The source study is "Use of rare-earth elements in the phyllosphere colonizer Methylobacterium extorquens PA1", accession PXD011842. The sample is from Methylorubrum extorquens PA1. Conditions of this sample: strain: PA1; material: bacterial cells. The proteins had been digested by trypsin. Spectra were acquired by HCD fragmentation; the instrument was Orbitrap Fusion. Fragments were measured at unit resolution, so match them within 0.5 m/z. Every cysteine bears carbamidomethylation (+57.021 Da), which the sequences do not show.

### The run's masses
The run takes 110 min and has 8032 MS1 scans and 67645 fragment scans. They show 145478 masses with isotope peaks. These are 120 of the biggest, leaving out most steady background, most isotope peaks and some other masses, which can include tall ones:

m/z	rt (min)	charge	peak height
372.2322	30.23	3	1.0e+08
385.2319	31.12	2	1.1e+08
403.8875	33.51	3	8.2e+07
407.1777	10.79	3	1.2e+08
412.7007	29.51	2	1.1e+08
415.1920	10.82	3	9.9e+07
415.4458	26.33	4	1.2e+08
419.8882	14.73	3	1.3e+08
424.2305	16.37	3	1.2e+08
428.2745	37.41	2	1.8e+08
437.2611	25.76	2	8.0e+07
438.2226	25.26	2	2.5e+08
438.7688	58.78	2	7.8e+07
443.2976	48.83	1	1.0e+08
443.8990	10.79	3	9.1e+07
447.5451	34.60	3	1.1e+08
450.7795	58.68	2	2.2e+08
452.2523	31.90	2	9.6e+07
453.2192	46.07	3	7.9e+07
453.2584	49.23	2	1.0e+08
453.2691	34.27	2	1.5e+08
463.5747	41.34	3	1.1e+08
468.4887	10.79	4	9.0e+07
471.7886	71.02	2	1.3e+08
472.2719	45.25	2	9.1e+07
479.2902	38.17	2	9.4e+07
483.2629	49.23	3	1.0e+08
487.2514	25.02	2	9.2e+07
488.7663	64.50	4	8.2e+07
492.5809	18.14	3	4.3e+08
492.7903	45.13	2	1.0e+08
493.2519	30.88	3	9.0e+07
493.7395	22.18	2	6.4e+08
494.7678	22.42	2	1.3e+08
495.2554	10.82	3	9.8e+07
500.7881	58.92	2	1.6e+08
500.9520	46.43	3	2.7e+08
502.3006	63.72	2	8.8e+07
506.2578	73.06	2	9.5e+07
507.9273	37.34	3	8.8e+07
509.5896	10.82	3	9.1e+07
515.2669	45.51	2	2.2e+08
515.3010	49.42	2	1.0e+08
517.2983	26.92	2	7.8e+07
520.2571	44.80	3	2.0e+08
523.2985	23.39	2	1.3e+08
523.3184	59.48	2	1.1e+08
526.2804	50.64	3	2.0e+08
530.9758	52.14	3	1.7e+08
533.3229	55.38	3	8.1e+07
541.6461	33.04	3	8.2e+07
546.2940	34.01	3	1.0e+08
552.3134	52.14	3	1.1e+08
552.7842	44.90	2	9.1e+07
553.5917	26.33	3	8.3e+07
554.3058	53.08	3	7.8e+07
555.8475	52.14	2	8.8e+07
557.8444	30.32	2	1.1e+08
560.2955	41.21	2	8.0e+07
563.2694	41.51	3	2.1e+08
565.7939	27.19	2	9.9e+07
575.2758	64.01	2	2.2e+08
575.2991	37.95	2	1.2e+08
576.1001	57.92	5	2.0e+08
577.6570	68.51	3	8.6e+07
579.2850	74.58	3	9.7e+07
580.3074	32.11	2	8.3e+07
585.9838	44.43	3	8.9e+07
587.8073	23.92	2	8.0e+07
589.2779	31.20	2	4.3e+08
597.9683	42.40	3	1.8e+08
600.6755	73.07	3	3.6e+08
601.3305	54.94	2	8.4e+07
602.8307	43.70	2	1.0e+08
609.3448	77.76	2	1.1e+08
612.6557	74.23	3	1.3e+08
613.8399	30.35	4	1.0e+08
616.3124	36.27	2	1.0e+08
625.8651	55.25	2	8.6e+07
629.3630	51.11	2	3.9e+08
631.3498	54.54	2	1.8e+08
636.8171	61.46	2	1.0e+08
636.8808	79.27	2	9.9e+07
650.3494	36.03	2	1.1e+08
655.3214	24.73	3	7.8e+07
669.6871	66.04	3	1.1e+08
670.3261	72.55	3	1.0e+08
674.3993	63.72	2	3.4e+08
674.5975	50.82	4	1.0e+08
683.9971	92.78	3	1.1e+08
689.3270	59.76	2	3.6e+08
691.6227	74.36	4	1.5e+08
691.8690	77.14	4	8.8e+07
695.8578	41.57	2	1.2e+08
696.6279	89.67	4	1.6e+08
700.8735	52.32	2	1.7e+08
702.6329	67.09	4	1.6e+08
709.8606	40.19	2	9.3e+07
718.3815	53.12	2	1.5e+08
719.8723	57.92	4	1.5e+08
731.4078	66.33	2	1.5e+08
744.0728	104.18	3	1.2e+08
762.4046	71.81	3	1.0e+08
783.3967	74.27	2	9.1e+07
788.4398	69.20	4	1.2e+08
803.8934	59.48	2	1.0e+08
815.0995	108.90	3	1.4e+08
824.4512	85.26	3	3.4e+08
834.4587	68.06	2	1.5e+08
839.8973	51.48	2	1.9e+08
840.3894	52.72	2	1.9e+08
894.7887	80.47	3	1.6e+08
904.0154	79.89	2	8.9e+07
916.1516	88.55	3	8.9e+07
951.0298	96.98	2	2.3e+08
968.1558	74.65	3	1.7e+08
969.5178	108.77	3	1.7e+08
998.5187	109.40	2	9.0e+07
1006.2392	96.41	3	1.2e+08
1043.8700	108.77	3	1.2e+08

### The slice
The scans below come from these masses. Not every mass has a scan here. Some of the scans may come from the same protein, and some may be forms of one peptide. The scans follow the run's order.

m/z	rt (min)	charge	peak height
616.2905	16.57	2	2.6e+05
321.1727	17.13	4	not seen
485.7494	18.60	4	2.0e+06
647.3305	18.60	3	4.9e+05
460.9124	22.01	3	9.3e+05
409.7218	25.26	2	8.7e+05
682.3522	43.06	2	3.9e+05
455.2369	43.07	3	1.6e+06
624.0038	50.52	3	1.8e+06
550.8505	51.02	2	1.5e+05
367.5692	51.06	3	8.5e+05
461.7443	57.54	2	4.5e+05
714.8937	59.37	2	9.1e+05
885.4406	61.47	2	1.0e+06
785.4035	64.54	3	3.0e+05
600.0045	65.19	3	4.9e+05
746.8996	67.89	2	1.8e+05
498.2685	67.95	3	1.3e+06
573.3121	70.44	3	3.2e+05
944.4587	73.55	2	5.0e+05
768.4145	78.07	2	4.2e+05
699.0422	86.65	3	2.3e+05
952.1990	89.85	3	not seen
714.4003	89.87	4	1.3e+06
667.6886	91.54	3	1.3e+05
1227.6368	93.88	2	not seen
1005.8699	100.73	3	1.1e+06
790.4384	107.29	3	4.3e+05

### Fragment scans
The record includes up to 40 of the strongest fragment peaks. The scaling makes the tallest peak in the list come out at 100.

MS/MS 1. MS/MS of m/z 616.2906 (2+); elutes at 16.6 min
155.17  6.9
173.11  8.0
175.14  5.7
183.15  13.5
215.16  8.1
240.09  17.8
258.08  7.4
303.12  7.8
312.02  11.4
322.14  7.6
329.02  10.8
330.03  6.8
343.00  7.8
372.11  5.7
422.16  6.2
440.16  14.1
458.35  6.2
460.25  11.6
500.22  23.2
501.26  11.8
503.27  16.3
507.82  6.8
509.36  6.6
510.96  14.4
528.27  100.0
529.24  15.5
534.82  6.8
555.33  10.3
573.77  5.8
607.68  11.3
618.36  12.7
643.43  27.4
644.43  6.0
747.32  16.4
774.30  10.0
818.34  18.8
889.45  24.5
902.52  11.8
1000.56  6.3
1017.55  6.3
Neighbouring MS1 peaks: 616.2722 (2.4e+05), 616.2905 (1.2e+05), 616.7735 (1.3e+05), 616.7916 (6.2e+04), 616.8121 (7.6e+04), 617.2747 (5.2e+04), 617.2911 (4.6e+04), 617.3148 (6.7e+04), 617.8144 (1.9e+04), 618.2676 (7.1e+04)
Candidate: LTQAAEDCPAR
Conf.: high
From: YicC family protein (KEC54_11470, A0AAX3WPE8, Methylorubrum extorquens)
Labelled peaks: 175.14 -> y1, 215.16 -> b2, 500.22 -> y9-H2O++, 503.27 -> y4, 509.36 -> y9++, 618.36 -> y5, 747.32 -> y6, 818.34 -> y7, 889.45 -> y8 or b8, 1000.56 -> y9-NH3, 1017.55 -> y9

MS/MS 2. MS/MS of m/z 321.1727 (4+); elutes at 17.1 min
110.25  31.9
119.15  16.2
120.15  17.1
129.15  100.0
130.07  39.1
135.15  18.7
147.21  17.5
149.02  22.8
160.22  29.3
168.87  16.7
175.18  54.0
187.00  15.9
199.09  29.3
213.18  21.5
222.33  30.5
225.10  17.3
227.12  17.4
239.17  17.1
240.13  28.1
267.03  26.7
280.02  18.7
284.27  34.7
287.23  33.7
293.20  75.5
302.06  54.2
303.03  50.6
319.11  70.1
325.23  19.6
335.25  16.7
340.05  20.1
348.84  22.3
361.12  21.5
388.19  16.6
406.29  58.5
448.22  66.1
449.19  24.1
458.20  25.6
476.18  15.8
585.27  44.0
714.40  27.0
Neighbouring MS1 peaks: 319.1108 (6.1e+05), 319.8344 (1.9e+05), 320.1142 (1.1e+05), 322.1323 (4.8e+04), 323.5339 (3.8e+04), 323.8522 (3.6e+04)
Candidate: TQKLPEHSWR
Conf.: high
From: Putative methyltransferase (TK0001_6085, A0A2N9AZ92, Methylorubrum extorquens)
Labelled peaks: 110.25 -> imm(H), 175.18 -> y1, 239.17 -> y5+++, 293.20 -> y4++, 361.12 -> y2, 406.29 -> y6++, 448.22 -> y3, 449.19 -> y3 M+1, 585.27 -> y4, 714.40 -> y5

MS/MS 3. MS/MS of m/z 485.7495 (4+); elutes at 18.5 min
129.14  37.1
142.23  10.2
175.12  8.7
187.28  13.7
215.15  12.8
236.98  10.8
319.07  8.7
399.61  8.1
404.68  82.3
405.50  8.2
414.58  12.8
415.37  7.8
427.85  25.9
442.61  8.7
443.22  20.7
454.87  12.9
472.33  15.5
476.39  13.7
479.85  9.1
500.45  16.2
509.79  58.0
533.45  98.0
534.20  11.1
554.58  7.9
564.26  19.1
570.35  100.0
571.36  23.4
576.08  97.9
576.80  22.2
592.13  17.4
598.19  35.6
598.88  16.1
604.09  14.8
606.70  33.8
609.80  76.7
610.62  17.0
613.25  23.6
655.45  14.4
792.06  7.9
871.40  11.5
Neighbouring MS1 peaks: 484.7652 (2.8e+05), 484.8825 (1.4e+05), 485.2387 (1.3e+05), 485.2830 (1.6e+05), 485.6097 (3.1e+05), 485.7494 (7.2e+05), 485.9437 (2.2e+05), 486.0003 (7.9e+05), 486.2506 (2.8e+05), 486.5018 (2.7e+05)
Candidate: LTQAAEDCPARRPEAVR
Conf.: fairly high
From: YicC family protein (KEC54_11470, A0AAX3WPE8, Methylorubrum extorquens)
Labelled peaks: 175.12 -> y1, 187.28 -> a2, 215.15 -> b2, 319.07 -> y8+++, 404.68 -> y10+++, 443.22 -> y11+++, 509.79 -> y13+++, 533.45 -> y14+++, 576.08 -> y15+++, 606.70 -> y10++, 609.80 -> y16+++, 871.40 -> b8-H2O

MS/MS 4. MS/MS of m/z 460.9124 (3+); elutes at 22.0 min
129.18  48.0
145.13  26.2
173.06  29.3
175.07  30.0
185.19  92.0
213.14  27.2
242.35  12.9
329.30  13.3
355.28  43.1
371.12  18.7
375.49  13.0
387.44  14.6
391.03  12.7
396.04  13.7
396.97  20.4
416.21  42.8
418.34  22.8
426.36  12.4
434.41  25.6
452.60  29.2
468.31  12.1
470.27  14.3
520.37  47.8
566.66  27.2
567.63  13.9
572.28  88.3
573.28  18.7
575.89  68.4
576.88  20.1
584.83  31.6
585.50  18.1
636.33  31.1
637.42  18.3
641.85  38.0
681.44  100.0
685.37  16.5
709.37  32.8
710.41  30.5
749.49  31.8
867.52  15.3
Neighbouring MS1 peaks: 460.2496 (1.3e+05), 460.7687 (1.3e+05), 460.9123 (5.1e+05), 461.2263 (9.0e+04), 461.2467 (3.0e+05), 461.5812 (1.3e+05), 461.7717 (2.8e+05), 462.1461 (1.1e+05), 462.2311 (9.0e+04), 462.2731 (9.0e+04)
Candidate: VLETASAHGVSPGR
Conf.: high
From: Cell division protein FtsA (ftsA, A0A1S1P3B6, Methylorubrum extorquens)
Labelled peaks: 175.07 -> y1, 185.19 -> a2, 213.14 -> b2, 329.30 -> y3, 355.28 -> y7++, 391.03 -> y8++, 416.21 -> y4, 434.41 -> y9++, 520.37 -> y11++, 572.28 -> y6, 573.28 -> y6 M+1, 584.83 -> y12++, 709.37 -> y7, 867.52 -> y9

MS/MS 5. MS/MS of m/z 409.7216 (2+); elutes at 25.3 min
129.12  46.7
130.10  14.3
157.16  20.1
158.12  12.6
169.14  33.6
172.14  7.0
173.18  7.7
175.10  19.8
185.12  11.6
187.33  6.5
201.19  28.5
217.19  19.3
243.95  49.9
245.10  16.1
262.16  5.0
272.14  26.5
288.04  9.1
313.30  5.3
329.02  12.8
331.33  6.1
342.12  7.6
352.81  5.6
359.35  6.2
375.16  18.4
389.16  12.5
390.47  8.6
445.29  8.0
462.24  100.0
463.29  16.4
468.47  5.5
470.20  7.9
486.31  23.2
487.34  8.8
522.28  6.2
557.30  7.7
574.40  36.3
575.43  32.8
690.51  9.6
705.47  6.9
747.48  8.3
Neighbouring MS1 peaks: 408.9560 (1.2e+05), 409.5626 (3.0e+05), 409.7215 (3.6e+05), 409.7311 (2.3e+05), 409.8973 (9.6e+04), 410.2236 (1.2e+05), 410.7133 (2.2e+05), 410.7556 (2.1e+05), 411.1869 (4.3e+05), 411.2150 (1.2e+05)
Candidate: AGDISLSR
Conf.: high
From: YicC family protein (KEC54_11470, A0AAX3WPE8, Methylorubrum extorquens)
Labelled peaks: 129.12 -> b2, 157.16 -> y1-H2O, 175.10 -> y1, 243.95 -> b3, 262.16 -> y2, 375.16 -> y3, 445.29 -> y4-NH3, 462.24 -> y4, 463.29 -> y4 M+1, 690.51 -> y6, 747.48 -> y7

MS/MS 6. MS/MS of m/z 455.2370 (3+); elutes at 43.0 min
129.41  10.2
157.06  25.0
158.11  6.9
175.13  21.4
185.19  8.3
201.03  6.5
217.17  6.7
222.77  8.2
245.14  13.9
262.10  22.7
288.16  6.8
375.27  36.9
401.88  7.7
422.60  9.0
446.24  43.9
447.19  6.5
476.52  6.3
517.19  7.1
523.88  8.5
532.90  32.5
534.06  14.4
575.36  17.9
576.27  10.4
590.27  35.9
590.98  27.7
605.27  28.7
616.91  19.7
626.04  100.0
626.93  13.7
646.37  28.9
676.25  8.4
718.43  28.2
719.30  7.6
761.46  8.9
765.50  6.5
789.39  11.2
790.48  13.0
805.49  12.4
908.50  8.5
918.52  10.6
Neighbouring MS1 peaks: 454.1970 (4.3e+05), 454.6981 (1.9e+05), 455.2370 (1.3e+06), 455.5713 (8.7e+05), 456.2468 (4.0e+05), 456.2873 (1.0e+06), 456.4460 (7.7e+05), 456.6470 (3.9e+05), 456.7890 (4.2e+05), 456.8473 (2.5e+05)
Candidate: LADRFDAEALSR
Conf.: high
From: DUF58 domain-containing protein (TK0001_1310, A0A2N9AKY3, Methylorubrum extorquens)
Labelled peaks: 157.06 -> a2 or y1-H2O, 175.13 -> y1, 185.19 -> b2, 245.14 -> y2-NH3, 262.10 -> y2, 288.16 -> y5++, 375.27 -> y3, 446.24 -> y4, 447.19 -> y4 M+1, 523.88 -> y9-H2O++, 532.90 -> y9++, 575.36 -> y5, 590.27 -> y10++, 616.91 -> y11-H2O++, 626.04 -> y11++, 646.37 -> y6, 718.43 -> b6, 719.30 -> b6 M+1, 761.46 -> y7, 789.39 -> b7, 908.50 -> y8, 918.52 -> b8

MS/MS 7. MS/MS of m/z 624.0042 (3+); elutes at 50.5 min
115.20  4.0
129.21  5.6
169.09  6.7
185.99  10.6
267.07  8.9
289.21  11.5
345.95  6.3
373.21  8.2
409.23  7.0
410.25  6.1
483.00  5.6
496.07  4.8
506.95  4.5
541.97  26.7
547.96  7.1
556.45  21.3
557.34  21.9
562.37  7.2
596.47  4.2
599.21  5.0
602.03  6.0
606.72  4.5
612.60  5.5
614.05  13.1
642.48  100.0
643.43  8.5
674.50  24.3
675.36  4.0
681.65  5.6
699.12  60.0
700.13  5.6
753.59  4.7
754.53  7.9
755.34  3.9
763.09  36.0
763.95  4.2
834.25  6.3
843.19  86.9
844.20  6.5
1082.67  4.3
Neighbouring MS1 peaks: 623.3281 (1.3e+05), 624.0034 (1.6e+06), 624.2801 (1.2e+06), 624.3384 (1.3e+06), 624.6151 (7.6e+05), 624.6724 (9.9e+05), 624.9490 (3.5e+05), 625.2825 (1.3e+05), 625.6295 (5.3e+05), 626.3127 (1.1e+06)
Candidate: GQCQLGLTLTRPEAAVR
Conf.: high
From: YicC family protein (KEC54_11470, A0AAX3WPE8, Methylorubrum extorquens)
Labelled peaks: 169.09 -> b2-NH3, 185.99 -> b2, 345.95 -> b3, 506.95 -> y9++, 556.45 -> y15-H2O+++, 557.34 -> y10++, 562.37 -> y15+++, 614.05 -> y11++, 642.48 -> y12++ or y6, 699.12 -> y13++, 763.09 -> y14++, 843.19 -> y15++

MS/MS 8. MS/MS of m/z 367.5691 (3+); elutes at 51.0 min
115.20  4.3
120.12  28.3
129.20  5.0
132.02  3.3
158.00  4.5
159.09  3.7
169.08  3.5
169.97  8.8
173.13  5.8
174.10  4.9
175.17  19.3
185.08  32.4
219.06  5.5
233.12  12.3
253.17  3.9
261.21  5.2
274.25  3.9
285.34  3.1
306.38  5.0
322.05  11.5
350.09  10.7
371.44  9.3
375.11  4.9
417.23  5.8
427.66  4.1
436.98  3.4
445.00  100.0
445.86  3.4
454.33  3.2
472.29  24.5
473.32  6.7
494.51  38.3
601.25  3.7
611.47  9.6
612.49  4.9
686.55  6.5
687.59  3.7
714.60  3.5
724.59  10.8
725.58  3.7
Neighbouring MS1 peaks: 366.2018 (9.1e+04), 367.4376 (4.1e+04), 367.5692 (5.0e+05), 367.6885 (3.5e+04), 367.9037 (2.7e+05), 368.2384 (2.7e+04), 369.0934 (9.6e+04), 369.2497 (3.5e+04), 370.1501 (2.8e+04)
Candidate: LVFLRPSLR
Conf.: high
From: DUF58 domain-containing protein (TK0001_1310, A0A2N9AKY3, Methylorubrum extorquens)
Labelled peaks: 120.12 -> imm(F), 175.17 -> y1, 185.08 -> a2, 371.44 -> y6++, 375.11 -> y3, 445.00 -> y7++, 472.29 -> y4, 494.51 -> y8++, 611.47 -> b5-H2O or y5-NH3

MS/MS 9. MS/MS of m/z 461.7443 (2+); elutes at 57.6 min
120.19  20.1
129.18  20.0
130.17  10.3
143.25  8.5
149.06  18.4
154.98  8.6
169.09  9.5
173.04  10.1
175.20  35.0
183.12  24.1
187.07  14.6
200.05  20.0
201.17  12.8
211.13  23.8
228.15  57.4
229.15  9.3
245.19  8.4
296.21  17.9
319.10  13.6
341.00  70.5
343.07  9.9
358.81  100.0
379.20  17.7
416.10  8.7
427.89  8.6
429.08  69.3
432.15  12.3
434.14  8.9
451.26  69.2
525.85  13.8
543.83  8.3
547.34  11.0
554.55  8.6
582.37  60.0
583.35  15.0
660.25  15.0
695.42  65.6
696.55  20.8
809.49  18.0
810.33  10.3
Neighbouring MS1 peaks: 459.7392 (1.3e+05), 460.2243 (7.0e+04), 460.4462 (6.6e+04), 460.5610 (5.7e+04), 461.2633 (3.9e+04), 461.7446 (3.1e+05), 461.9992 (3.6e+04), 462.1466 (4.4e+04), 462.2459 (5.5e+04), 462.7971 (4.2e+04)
Candidate: LNLMFER
Conf.: high
From: Putative methyltransferase (TK0001_6085, A0A2N9AZ92, Methylorubrum extorquens)
Labelled peaks: 120.19 -> imm(F), 175.20 -> y1, 211.13 -> b2-NH3, 228.15 -> b2, 451.26 -> y3, 582.37 -> y4, 583.35 -> y4 M+1, 695.42 -> y5, 696.55 -> y5 M+1, 809.49 -> y6, 810.33 -> y6 M+1

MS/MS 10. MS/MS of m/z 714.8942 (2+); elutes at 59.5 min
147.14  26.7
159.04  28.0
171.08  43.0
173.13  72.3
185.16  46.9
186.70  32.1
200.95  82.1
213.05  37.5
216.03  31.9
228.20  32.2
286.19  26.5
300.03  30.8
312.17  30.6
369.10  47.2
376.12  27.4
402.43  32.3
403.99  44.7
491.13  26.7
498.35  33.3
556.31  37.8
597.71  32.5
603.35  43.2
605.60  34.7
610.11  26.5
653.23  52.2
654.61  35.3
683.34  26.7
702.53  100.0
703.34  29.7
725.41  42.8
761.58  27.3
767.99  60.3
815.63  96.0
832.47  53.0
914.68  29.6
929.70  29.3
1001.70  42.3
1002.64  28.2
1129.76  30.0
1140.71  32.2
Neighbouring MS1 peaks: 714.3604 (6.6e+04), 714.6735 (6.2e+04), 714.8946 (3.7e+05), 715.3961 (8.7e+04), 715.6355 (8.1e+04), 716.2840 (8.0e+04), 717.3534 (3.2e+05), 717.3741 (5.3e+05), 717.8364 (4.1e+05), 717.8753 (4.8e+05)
Candidate: AEVQSVIVNISGGR
Conf.: high
From: Cell division protein FtsA (ftsA, A0A1S1P3B6, Methylorubrum extorquens)
Labelled peaks: 173.13 -> a2, 200.95 -> b2, 300.03 -> b3, 376.12 -> y4, 498.35 -> b5-NH3, 603.35 -> y6, 702.53 -> y7, 703.34 -> y7 M+1, 815.63 -> y8, 914.68 -> y9, 1001.70 -> y10, 1002.64 -> y10 M+1, 1129.76 -> y11, 1140.71 -> b11

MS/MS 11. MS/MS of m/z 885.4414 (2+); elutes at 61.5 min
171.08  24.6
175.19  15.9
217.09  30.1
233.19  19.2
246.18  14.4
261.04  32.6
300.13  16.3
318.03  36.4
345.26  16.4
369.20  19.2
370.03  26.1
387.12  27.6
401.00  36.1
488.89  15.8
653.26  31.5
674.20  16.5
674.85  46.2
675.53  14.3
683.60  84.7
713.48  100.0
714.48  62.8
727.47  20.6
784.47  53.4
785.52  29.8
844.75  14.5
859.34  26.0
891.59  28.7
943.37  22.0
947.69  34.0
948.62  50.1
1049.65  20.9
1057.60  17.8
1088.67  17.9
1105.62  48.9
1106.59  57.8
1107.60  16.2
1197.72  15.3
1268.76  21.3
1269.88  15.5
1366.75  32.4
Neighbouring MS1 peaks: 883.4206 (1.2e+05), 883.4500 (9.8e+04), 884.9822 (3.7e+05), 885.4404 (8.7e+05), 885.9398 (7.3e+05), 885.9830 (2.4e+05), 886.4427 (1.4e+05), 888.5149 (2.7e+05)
Candidate: TDTSPYGTYAPTGLVAR
Conf.: high
From: Putative methyltransferase (TK0001_6085, A0A2N9AZ92, Methylorubrum extorquens)
Labelled peaks: 175.19 -> y1, 217.09 -> b2, 246.18 -> y2, 300.13 -> b3-H2O, 318.03 -> b3, 345.26 -> y3, 387.12 -> b4-H2O, 683.60 -> y13++, 713.48 -> y7, 784.47 -> y8, 785.52 -> y8 M+1, 947.69 -> y9, 1057.60 -> b10, 1088.67 -> y11-NH3, 1105.62 -> y11, 1268.76 -> y12, 1269.88 -> y12 M+1

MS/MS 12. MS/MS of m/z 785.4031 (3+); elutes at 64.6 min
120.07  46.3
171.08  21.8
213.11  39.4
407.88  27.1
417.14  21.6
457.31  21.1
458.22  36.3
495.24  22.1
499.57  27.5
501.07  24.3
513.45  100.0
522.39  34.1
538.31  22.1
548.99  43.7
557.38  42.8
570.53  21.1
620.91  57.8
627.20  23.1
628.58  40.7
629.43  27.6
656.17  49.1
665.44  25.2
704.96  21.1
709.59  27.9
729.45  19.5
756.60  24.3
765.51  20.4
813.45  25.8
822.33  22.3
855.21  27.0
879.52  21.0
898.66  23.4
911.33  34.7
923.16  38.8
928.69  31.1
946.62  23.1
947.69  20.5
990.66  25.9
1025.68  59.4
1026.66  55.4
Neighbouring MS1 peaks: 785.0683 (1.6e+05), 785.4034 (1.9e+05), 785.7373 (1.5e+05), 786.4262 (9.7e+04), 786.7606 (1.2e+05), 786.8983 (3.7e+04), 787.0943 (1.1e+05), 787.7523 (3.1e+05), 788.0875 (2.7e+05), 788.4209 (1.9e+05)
Candidate: QVQRPDDGFVDAPDGQAVLLGR at M+1
Conf.: fairly high
From: Putative pilus assembly protein putative (KEC54_14070, A0A2N9ARQ1, Methylorubrum extorquens)
Labelled peaks: 120.07 -> imm(F), 458.22 -> y4, 495.24 -> b4-NH3, 522.39 -> b9++, 548.99 -> y11++, 557.38 -> y5, 628.58 -> y6, 656.17 -> y13++, 709.59 -> y20+++, 729.45 -> y14++, 756.60 -> y7, 813.45 -> y8, 822.33 -> b7-NH3, 879.52 -> b8-NH3, 928.69 -> y9, 990.66 -> y19-H2O++, 1025.68 -> y10

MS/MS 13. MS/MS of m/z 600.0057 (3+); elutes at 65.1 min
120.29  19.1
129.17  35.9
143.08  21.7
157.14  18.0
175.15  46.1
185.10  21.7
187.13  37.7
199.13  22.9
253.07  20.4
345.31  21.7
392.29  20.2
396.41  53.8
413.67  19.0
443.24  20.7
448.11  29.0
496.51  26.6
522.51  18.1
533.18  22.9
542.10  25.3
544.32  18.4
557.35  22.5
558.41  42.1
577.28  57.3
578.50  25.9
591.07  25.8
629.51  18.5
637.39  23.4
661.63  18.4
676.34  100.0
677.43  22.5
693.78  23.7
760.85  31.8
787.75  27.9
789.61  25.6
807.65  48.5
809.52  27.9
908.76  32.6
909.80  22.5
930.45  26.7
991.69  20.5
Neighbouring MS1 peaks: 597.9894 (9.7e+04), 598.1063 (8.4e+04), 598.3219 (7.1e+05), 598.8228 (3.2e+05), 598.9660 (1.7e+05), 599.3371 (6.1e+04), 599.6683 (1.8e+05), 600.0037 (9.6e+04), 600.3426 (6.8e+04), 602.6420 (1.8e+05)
Candidate: NATVRVPAVTLVELCR
Conf.: high
From: Putative methyltransferase (TK0001_6085, A0A2N9AZ92, Methylorubrum extorquens)
Labelled peaks: 157.14 -> y1-H2O, 175.15 -> y1, 396.41 -> b8-H2O++, 448.11 -> y3, 496.51 -> b10-H2O++, 577.28 -> y4, 676.34 -> y5, 677.43 -> y5 M+1, 789.61 -> y6, 809.52 -> b8, 908.76 -> b9, 909.80 -> b9 M+1

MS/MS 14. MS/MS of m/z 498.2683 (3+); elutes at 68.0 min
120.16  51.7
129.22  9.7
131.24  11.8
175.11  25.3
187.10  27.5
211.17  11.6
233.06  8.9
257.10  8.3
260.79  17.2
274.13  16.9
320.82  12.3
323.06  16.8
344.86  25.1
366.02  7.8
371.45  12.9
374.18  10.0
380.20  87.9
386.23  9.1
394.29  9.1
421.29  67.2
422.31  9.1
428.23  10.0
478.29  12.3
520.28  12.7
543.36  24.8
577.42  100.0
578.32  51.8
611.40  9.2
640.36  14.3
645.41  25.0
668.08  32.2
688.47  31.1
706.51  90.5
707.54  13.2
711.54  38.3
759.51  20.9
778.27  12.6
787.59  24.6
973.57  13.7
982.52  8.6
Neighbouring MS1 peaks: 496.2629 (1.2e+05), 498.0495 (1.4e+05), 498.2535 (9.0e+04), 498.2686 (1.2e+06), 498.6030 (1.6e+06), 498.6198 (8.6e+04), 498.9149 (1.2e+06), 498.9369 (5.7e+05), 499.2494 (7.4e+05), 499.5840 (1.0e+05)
Candidate: ASLRDPFEGVFVR
Conf.: high
From: DUF58 domain-containing protein (TK0001_1310, A0A2N9AKY3, Methylorubrum extorquens)
Labelled peaks: 120.16 -> imm(F), 131.24 -> a2, 175.11 -> y1, 211.17 -> y3++, 260.79 -> y4++, 274.13 -> y2, 320.82 -> b6++, 344.86 -> y6-H2O++, 394.29 -> b7++, 421.29 -> y3, 422.31 -> y3 M+1, 428.23 -> b4, 478.29 -> b9-H2O++, 520.28 -> y4, 543.36 -> b5, 577.42 -> y5, 611.40 -> y10++, 640.36 -> b6, 668.08 -> y11++, 706.51 -> y6, 707.54 -> y6 M+1, 711.54 -> y12++, 787.59 -> b7, 973.57 -> b9

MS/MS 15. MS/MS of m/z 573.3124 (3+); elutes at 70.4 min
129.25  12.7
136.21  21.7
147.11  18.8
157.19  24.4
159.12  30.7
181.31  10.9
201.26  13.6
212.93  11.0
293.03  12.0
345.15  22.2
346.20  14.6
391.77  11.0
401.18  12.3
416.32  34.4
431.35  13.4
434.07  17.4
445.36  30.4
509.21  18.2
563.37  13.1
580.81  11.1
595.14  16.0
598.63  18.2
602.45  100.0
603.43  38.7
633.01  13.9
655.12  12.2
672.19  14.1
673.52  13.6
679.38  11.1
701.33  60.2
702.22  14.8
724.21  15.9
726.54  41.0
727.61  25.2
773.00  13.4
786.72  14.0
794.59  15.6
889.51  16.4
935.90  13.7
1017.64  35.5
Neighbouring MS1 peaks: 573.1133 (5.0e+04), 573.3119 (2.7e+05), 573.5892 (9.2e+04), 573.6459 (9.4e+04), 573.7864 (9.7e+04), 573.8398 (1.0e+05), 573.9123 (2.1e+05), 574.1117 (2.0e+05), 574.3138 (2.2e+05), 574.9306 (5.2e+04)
Candidate: LMRPLDYQVWAAVR
Conf.: high
From: ABC transporter substrate-binding protein (KEC54_10440, A0AAX3WK53, Methylorubrum extorquens)
Labelled peaks: 136.21 -> imm(Y), 157.19 -> y1-H2O, 159.12 -> imm(W), 201.26 -> b3++, 345.15 -> y3, 401.18 -> b3, 416.32 -> y4, 445.36 -> b7++, 509.21 -> b8++, 602.45 -> y5, 603.43 -> y5 M+1, 701.33 -> y6, 702.22 -> y6 M+1, 726.54 -> b6, 727.61 -> b6 M+1, 889.51 -> b7, 1017.64 -> b8

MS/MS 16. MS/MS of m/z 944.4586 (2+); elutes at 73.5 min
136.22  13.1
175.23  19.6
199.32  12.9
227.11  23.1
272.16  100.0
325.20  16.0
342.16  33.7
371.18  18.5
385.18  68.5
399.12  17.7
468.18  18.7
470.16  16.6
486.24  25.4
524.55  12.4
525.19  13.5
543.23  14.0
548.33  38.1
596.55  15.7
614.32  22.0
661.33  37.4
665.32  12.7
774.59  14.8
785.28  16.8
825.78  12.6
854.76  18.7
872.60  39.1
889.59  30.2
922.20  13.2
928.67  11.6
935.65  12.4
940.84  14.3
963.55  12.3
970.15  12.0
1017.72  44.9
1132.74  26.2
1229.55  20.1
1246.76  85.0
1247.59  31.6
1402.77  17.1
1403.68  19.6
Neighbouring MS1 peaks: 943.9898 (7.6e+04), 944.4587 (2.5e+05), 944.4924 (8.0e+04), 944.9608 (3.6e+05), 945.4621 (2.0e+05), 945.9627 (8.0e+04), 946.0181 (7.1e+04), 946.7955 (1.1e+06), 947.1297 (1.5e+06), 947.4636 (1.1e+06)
Candidate: SGPEDGVNDGADIIYLPR
Conf.: high
From: DUF58 domain-containing protein (TK0001_1310, A0A2N9AKY3, Methylorubrum extorquens)
Labelled peaks: 136.22 -> imm(Y), 175.23 -> y1, 272.16 -> y2, 371.18 -> b4, 385.18 -> y3, 468.18 -> b5-H2O, 486.24 -> b5, 525.19 -> b6-H2O, 543.23 -> b6, 548.33 -> y4, 614.32 -> a7, 661.33 -> y5, 774.59 -> y6, 872.60 -> y16++, 889.59 -> y7, 935.65 -> precursor-H2O++, 1017.72 -> y9, 1132.74 -> y10, 1246.76 -> y11, 1247.59 -> y11 M+1, 1402.77 -> y13

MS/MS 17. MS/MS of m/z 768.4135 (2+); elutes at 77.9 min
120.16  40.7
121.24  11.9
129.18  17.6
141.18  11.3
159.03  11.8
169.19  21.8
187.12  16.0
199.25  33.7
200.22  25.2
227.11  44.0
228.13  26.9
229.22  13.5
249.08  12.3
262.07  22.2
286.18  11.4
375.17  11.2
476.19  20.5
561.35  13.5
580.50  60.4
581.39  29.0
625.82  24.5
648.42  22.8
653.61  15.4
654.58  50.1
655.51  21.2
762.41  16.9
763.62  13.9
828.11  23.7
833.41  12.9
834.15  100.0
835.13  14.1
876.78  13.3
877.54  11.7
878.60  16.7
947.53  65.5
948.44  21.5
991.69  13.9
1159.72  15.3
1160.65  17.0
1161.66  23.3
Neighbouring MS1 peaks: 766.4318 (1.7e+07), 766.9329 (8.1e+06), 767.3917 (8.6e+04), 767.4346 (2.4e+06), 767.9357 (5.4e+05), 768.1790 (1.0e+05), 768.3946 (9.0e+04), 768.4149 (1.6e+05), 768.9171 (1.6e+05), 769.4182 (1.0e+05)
Candidate: LTFNIGQNPFGTVK
Conf.: fairly high
From: Putative methyltransferase (TK0001_6085, A0A2N9AZ92, Methylorubrum extorquens)
Labelled peaks: 120.16 -> imm(F), 129.18 -> y1-H2O, 187.12 -> a2, 476.19 -> b4, 561.35 -> a5, 648.42 -> y6, 762.41 -> y7, 947.53 -> y9, 948.44 -> y9 M+1, 1161.66 -> a11

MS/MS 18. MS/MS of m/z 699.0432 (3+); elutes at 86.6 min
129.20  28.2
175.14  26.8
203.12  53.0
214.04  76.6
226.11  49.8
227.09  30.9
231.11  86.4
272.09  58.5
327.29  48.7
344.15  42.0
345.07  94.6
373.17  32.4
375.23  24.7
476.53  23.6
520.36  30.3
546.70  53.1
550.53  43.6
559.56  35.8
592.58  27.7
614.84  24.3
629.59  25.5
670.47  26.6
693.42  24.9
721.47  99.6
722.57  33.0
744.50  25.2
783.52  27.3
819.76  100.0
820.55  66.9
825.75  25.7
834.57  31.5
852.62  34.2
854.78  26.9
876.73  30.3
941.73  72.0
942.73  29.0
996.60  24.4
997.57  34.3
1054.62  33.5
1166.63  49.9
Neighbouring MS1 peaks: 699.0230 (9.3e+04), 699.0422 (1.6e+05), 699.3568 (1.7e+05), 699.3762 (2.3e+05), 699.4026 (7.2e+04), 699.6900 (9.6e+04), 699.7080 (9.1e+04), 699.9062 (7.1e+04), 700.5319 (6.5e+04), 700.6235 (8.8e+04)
Candidate: no peptide assigned

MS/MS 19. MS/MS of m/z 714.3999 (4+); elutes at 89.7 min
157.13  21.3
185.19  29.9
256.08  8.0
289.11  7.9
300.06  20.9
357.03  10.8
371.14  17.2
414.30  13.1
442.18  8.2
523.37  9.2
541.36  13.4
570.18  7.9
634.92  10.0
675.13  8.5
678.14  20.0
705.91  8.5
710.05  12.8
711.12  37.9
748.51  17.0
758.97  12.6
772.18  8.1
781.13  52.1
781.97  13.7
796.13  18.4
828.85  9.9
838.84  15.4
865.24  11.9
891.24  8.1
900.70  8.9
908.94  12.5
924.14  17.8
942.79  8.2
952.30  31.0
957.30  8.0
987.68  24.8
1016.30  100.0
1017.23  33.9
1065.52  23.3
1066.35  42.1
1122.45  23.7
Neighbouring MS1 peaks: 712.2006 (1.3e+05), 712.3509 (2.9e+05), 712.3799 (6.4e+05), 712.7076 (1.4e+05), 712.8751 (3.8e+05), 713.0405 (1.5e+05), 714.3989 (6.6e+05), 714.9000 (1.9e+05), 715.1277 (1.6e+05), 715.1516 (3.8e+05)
Candidate: LADAVAALVGAGGLDPDRLHQEAVLIAAK
Conf.: high
From: YicC family protein (KEC54_11470, A0AAX3WPE8, Methylorubrum extorquens)
Labelled peaks: 157.13 -> a2, 185.19 -> b2, 289.11 -> y3, 300.06 -> b3, 371.14 -> b4, 442.18 -> a5, 523.37 -> b6-H2O, 541.36 -> b6, 675.13 -> y12++ or b21-H2O+++, 710.05 -> precursor-H2O++++, 711.12 -> y21+++, 748.51 -> y22+++, 772.18 -> y23+++ or y14-H2O++, 781.13 -> y14++, 828.85 -> y25+++, 838.84 -> y15++, 952.30 -> y18++ or b11, 957.30 -> b20++, 987.68 -> y19++, 1016.30 -> y20++, 1065.52 -> y21++, 1066.35 -> b13, 1122.45 -> y22++

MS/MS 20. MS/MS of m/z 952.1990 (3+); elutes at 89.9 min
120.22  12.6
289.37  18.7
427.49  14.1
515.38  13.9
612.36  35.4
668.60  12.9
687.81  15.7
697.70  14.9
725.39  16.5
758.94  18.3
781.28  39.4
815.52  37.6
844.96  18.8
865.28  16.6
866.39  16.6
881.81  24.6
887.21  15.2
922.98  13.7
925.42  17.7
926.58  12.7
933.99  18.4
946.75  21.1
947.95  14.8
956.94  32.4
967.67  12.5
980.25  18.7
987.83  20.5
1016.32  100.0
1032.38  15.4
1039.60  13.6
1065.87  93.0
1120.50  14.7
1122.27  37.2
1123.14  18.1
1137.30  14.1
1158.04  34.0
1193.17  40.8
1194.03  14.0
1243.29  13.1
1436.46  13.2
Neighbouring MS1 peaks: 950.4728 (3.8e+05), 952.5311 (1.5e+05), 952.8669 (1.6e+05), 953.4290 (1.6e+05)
The same neutral mass as scan 19, in a different charge state and at about the same time. Recurring here: scan 19's b20++, y3, y14++, y19++, y20++, y21++ and y22++.
Candidate: LADAVAALVGAGGLDPDRLHQEAVLIAAK
Conf.: fairly high
From: YicC family protein (KEC54_11470, A0AAX3WPE8, Methylorubrum extorquens)
Labelled peaks: 289.37 -> y3, 515.38 -> y5, 612.36 -> b7, 668.60 -> y7-NH3, 687.81 -> b16-H2O++, 725.39 -> b8, 781.28 -> y14++, 881.81 -> b10, 956.94 -> b20++, 987.83 -> y19++, 1016.32 -> y20++, 1065.87 -> y21++, 1122.27 -> y22++, 1158.04 -> y23++, 1193.17 -> y24++

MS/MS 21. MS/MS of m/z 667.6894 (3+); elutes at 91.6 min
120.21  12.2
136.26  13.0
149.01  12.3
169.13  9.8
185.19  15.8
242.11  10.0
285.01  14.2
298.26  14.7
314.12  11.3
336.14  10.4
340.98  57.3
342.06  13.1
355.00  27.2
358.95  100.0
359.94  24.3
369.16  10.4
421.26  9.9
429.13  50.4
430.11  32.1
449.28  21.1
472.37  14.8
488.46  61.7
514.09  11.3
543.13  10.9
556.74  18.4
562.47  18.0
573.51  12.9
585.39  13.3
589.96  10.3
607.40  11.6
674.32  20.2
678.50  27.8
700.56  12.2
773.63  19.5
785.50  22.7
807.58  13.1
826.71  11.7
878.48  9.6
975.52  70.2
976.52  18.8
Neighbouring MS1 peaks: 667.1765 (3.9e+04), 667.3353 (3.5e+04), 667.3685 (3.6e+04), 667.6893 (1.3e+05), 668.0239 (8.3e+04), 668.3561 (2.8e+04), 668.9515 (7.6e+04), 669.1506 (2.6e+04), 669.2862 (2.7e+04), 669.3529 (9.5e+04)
Candidate: VVCLIAELQPAEAMSTLR
Conf.: high
From: Cell division protein FtsA (ftsA, A0A1S1P3B6, Methylorubrum extorquens)
Labelled peaks: 472.37 -> b4, 488.46 -> y9++, 514.09 -> b9++, 562.47 -> b10++, 585.39 -> b5, 607.40 -> y5, 678.50 -> y6, 785.50 -> b7, 878.48 -> y8, 975.52 -> y9, 976.52 -> y9 M+1

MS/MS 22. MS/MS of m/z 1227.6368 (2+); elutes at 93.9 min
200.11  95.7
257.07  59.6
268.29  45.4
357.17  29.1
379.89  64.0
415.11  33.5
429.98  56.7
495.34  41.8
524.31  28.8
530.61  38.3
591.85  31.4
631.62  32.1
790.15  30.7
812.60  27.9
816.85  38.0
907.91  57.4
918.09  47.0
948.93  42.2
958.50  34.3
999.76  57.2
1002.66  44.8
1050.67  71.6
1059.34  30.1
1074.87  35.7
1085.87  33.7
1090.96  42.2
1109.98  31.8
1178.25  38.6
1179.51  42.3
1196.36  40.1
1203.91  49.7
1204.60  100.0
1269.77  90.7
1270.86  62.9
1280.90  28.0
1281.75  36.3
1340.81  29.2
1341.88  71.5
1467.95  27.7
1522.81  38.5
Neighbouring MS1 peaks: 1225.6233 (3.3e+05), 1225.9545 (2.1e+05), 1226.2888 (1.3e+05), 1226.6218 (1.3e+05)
Candidate: AQGVPAVFGDATAPGILEAADIGSAR
Conf.: low
From: Kef family K(+) transporter (KEC54_17165, A0AAX3W9R3, Methylorubrum extorquens), if the peptide is right
Labelled peaks: 200.11 -> b2, 257.07 -> b3, 524.31 -> b6, 1002.66 -> y10, 1269.77 -> y13, 1270.86 -> y13 M+1, 1340.81 -> y14

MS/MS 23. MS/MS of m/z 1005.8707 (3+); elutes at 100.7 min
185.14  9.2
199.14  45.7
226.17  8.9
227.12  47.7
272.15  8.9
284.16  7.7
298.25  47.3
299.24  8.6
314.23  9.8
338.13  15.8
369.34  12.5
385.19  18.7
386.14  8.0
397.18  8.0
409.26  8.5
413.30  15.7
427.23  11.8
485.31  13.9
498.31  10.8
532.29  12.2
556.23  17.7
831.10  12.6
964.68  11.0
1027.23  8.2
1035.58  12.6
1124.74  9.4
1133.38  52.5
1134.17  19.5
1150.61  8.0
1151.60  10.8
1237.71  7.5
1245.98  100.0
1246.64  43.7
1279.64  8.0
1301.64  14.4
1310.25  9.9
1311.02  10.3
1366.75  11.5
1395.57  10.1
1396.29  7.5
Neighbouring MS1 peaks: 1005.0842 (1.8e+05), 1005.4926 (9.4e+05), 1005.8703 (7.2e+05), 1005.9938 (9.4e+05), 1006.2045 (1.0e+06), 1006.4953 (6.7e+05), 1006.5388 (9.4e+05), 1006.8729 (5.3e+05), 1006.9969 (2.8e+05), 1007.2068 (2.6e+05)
Candidate: ILAVEPQPDVFDRLTFNIGQNPFGTVK
Conf.: low
From: Putative methyltransferase (TK0001_6085, A0A2N9AZ92, Methylorubrum extorquens), if the peptide is right
Labelled peaks: 199.14 -> a2, 227.12 -> b2, 298.25 -> b3, 369.34 -> a4, 397.18 -> b4, 498.31 -> a5, 831.10 -> y22+++, 1027.23 -> y18++, 1133.38 -> y20++, 1245.98 -> y22++, 1310.25 -> y23++, 1395.57 -> y25++

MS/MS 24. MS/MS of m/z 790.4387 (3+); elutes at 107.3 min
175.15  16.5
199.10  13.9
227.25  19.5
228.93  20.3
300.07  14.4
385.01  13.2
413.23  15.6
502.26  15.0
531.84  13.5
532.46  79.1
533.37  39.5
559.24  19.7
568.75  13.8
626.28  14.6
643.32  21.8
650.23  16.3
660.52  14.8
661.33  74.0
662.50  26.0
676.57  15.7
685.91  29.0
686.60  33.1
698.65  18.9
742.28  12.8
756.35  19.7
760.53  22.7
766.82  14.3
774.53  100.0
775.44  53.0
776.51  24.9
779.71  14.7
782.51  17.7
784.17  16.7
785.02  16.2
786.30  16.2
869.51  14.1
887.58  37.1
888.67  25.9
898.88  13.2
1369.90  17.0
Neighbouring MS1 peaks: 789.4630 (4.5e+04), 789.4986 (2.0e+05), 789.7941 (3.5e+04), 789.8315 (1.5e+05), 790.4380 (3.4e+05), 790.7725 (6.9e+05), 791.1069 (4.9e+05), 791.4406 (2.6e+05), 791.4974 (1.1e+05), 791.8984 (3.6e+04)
Candidate: IDAIKLDVEGAEDLILEPFLR
Conf.: high
From: Putative methyltransferase (TK0001_6085, A0A2N9AZ92, Methylorubrum extorquens)
Labelled peaks: 175.15 -> y1, 228.93 -> b2, 300.07 -> b3, 413.23 -> b4, 532.46 -> y4, 643.32 -> y5-H2O, 661.33 -> y5, 662.50 -> y5 M+1, 676.57 -> b13-H2O++, 686.60 -> y12++, 742.28 -> b14++ or y13-H2O++, 756.35 -> y6-H2O, 774.53 -> y6, 775.44 -> y6 M+1, 869.51 -> y7-H2O, 887.58 -> y7, 888.67 -> y7 M+1, 1369.90 -> b13

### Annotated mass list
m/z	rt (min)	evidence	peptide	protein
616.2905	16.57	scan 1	LTQAAEDCPAR	YicC family protein (A0AAX3WPE8)
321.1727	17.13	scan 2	TQKLPEHSWR	Putative methyltransferase (A0A2N9AZ92)
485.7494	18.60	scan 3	LTQAAEDCPARRPEAVR	YicC family protein (A0AAX3WPE8)
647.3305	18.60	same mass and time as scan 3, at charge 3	LTQAAEDCPARRPEAVR	YicC family protein (A0AAX3WPE8)
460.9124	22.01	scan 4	VLETASAHGVSPGR	ftsA
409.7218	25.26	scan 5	AGDISLSR	YicC family protein (A0AAX3WPE8)
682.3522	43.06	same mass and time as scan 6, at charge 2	LADRFDAEALSR	DUF58 domain-containing protein (A0A2N9AKY3)
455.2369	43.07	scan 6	LADRFDAEALSR	DUF58 domain-containing protein (A0A2N9AKY3)
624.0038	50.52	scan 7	GQCQLGLTLTRPEAAVR	YicC family protein (A0AAX3WPE8)
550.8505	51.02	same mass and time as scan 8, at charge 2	LVFLRPSLR	DUF58 domain-containing protein (A0A2N9AKY3)
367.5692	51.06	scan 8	LVFLRPSLR	DUF58 domain-containing protein (A0A2N9AKY3)
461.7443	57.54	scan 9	LNLMFER	Putative methyltransferase (A0A2N9AZ92)
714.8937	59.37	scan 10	AEVQSVIVNISGGR	ftsA
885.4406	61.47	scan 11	TDTSPYGTYAPTGLVAR	Putative methyltransferase (A0A2N9AZ92)
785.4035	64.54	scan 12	QVQRPDDGFVDAPDGQAVLLGR at M+1	Putative pilus assembly protein putative (A0A2N9ARQ1)
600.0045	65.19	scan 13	NATVRVPAVTLVELCR	Putative methyltransferase (A0A2N9AZ92)
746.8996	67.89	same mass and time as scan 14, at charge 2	ASLRDPFEGVFVR	DUF58 domain-containing protein (A0A2N9AKY3)
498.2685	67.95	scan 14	ASLRDPFEGVFVR	DUF58 domain-containing protein (A0A2N9AKY3)
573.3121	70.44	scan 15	LMRPLDYQVWAAVR	ABC transporter substrate-binding protein (A0AAX3WK53)
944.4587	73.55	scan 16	SGPEDGVNDGADIIYLPR	DUF58 domain-containing protein (A0A2N9AKY3)
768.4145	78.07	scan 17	LTFNIGQNPFGTVK	Putative methyltransferase (A0A2N9AZ92)
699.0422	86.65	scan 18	unknown	-
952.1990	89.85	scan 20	LADAVAALVGAGGLDPDRLHQEAVLIAAK	YicC family protein (A0AAX3WPE8)
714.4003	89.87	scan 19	LADAVAALVGAGGLDPDRLHQEAVLIAAK	YicC family protein (A0AAX3WPE8)
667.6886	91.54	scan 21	VVCLIAELQPAEAMSTLR	ftsA
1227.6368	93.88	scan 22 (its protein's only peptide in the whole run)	AQGVPAVFGDATAPGILEAADIGSAR (uncertain)	Kef family K(+) transporter (A0AAX3W9R3), if the peptide is right (rests on one peptide)
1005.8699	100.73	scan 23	ILAVEPQPDVFDRLTFNIGQNPFGTVK (uncertain)	Putative methyltransferase (A0A2N9AZ92), if the peptide is right
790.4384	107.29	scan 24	IDAIKLDVEGAEDLILEPFLR	Putative methyltransferase (A0A2N9AZ92)

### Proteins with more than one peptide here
- Scans 1, 3, 5, 7, 19 and 20: 5 peptides of YicC family protein (KEC54_11470, A0AAX3WPE8, Methylorubrum extorquens). These scans cover residues 73-89, 181-197, 200-228 and 277-284 of its 304 residues.
- Scans 2, 9, 11, 13, 17 and 24: 6 peptides of Putative methyltransferase (TK0001_6085, A0A2N9AZ92, Methylorubrum extorquens). These scans cover residues 47-63, 68-77, 182-195, 230-245, 252-272 and 313-319 of its 326 residues. Scan 23 may belong here too.
- Scans 4, 10 and 21: 3 peptides of Cell division protein FtsA (ftsA, A0A1S1P3B6, Methylorubrum extorquens). These scans cover residues 32-49, 96-109 and 134-147 of its 440 residues.
- Scans 6, 8, 14 and 16: 4 peptides of DUF58 domain-containing protein (TK0001_1310, A0A2N9AKY3, Methylorubrum extorquens). These scans cover residues 2-19, 60-72, 239-247 and 275-286 of its 291 residues.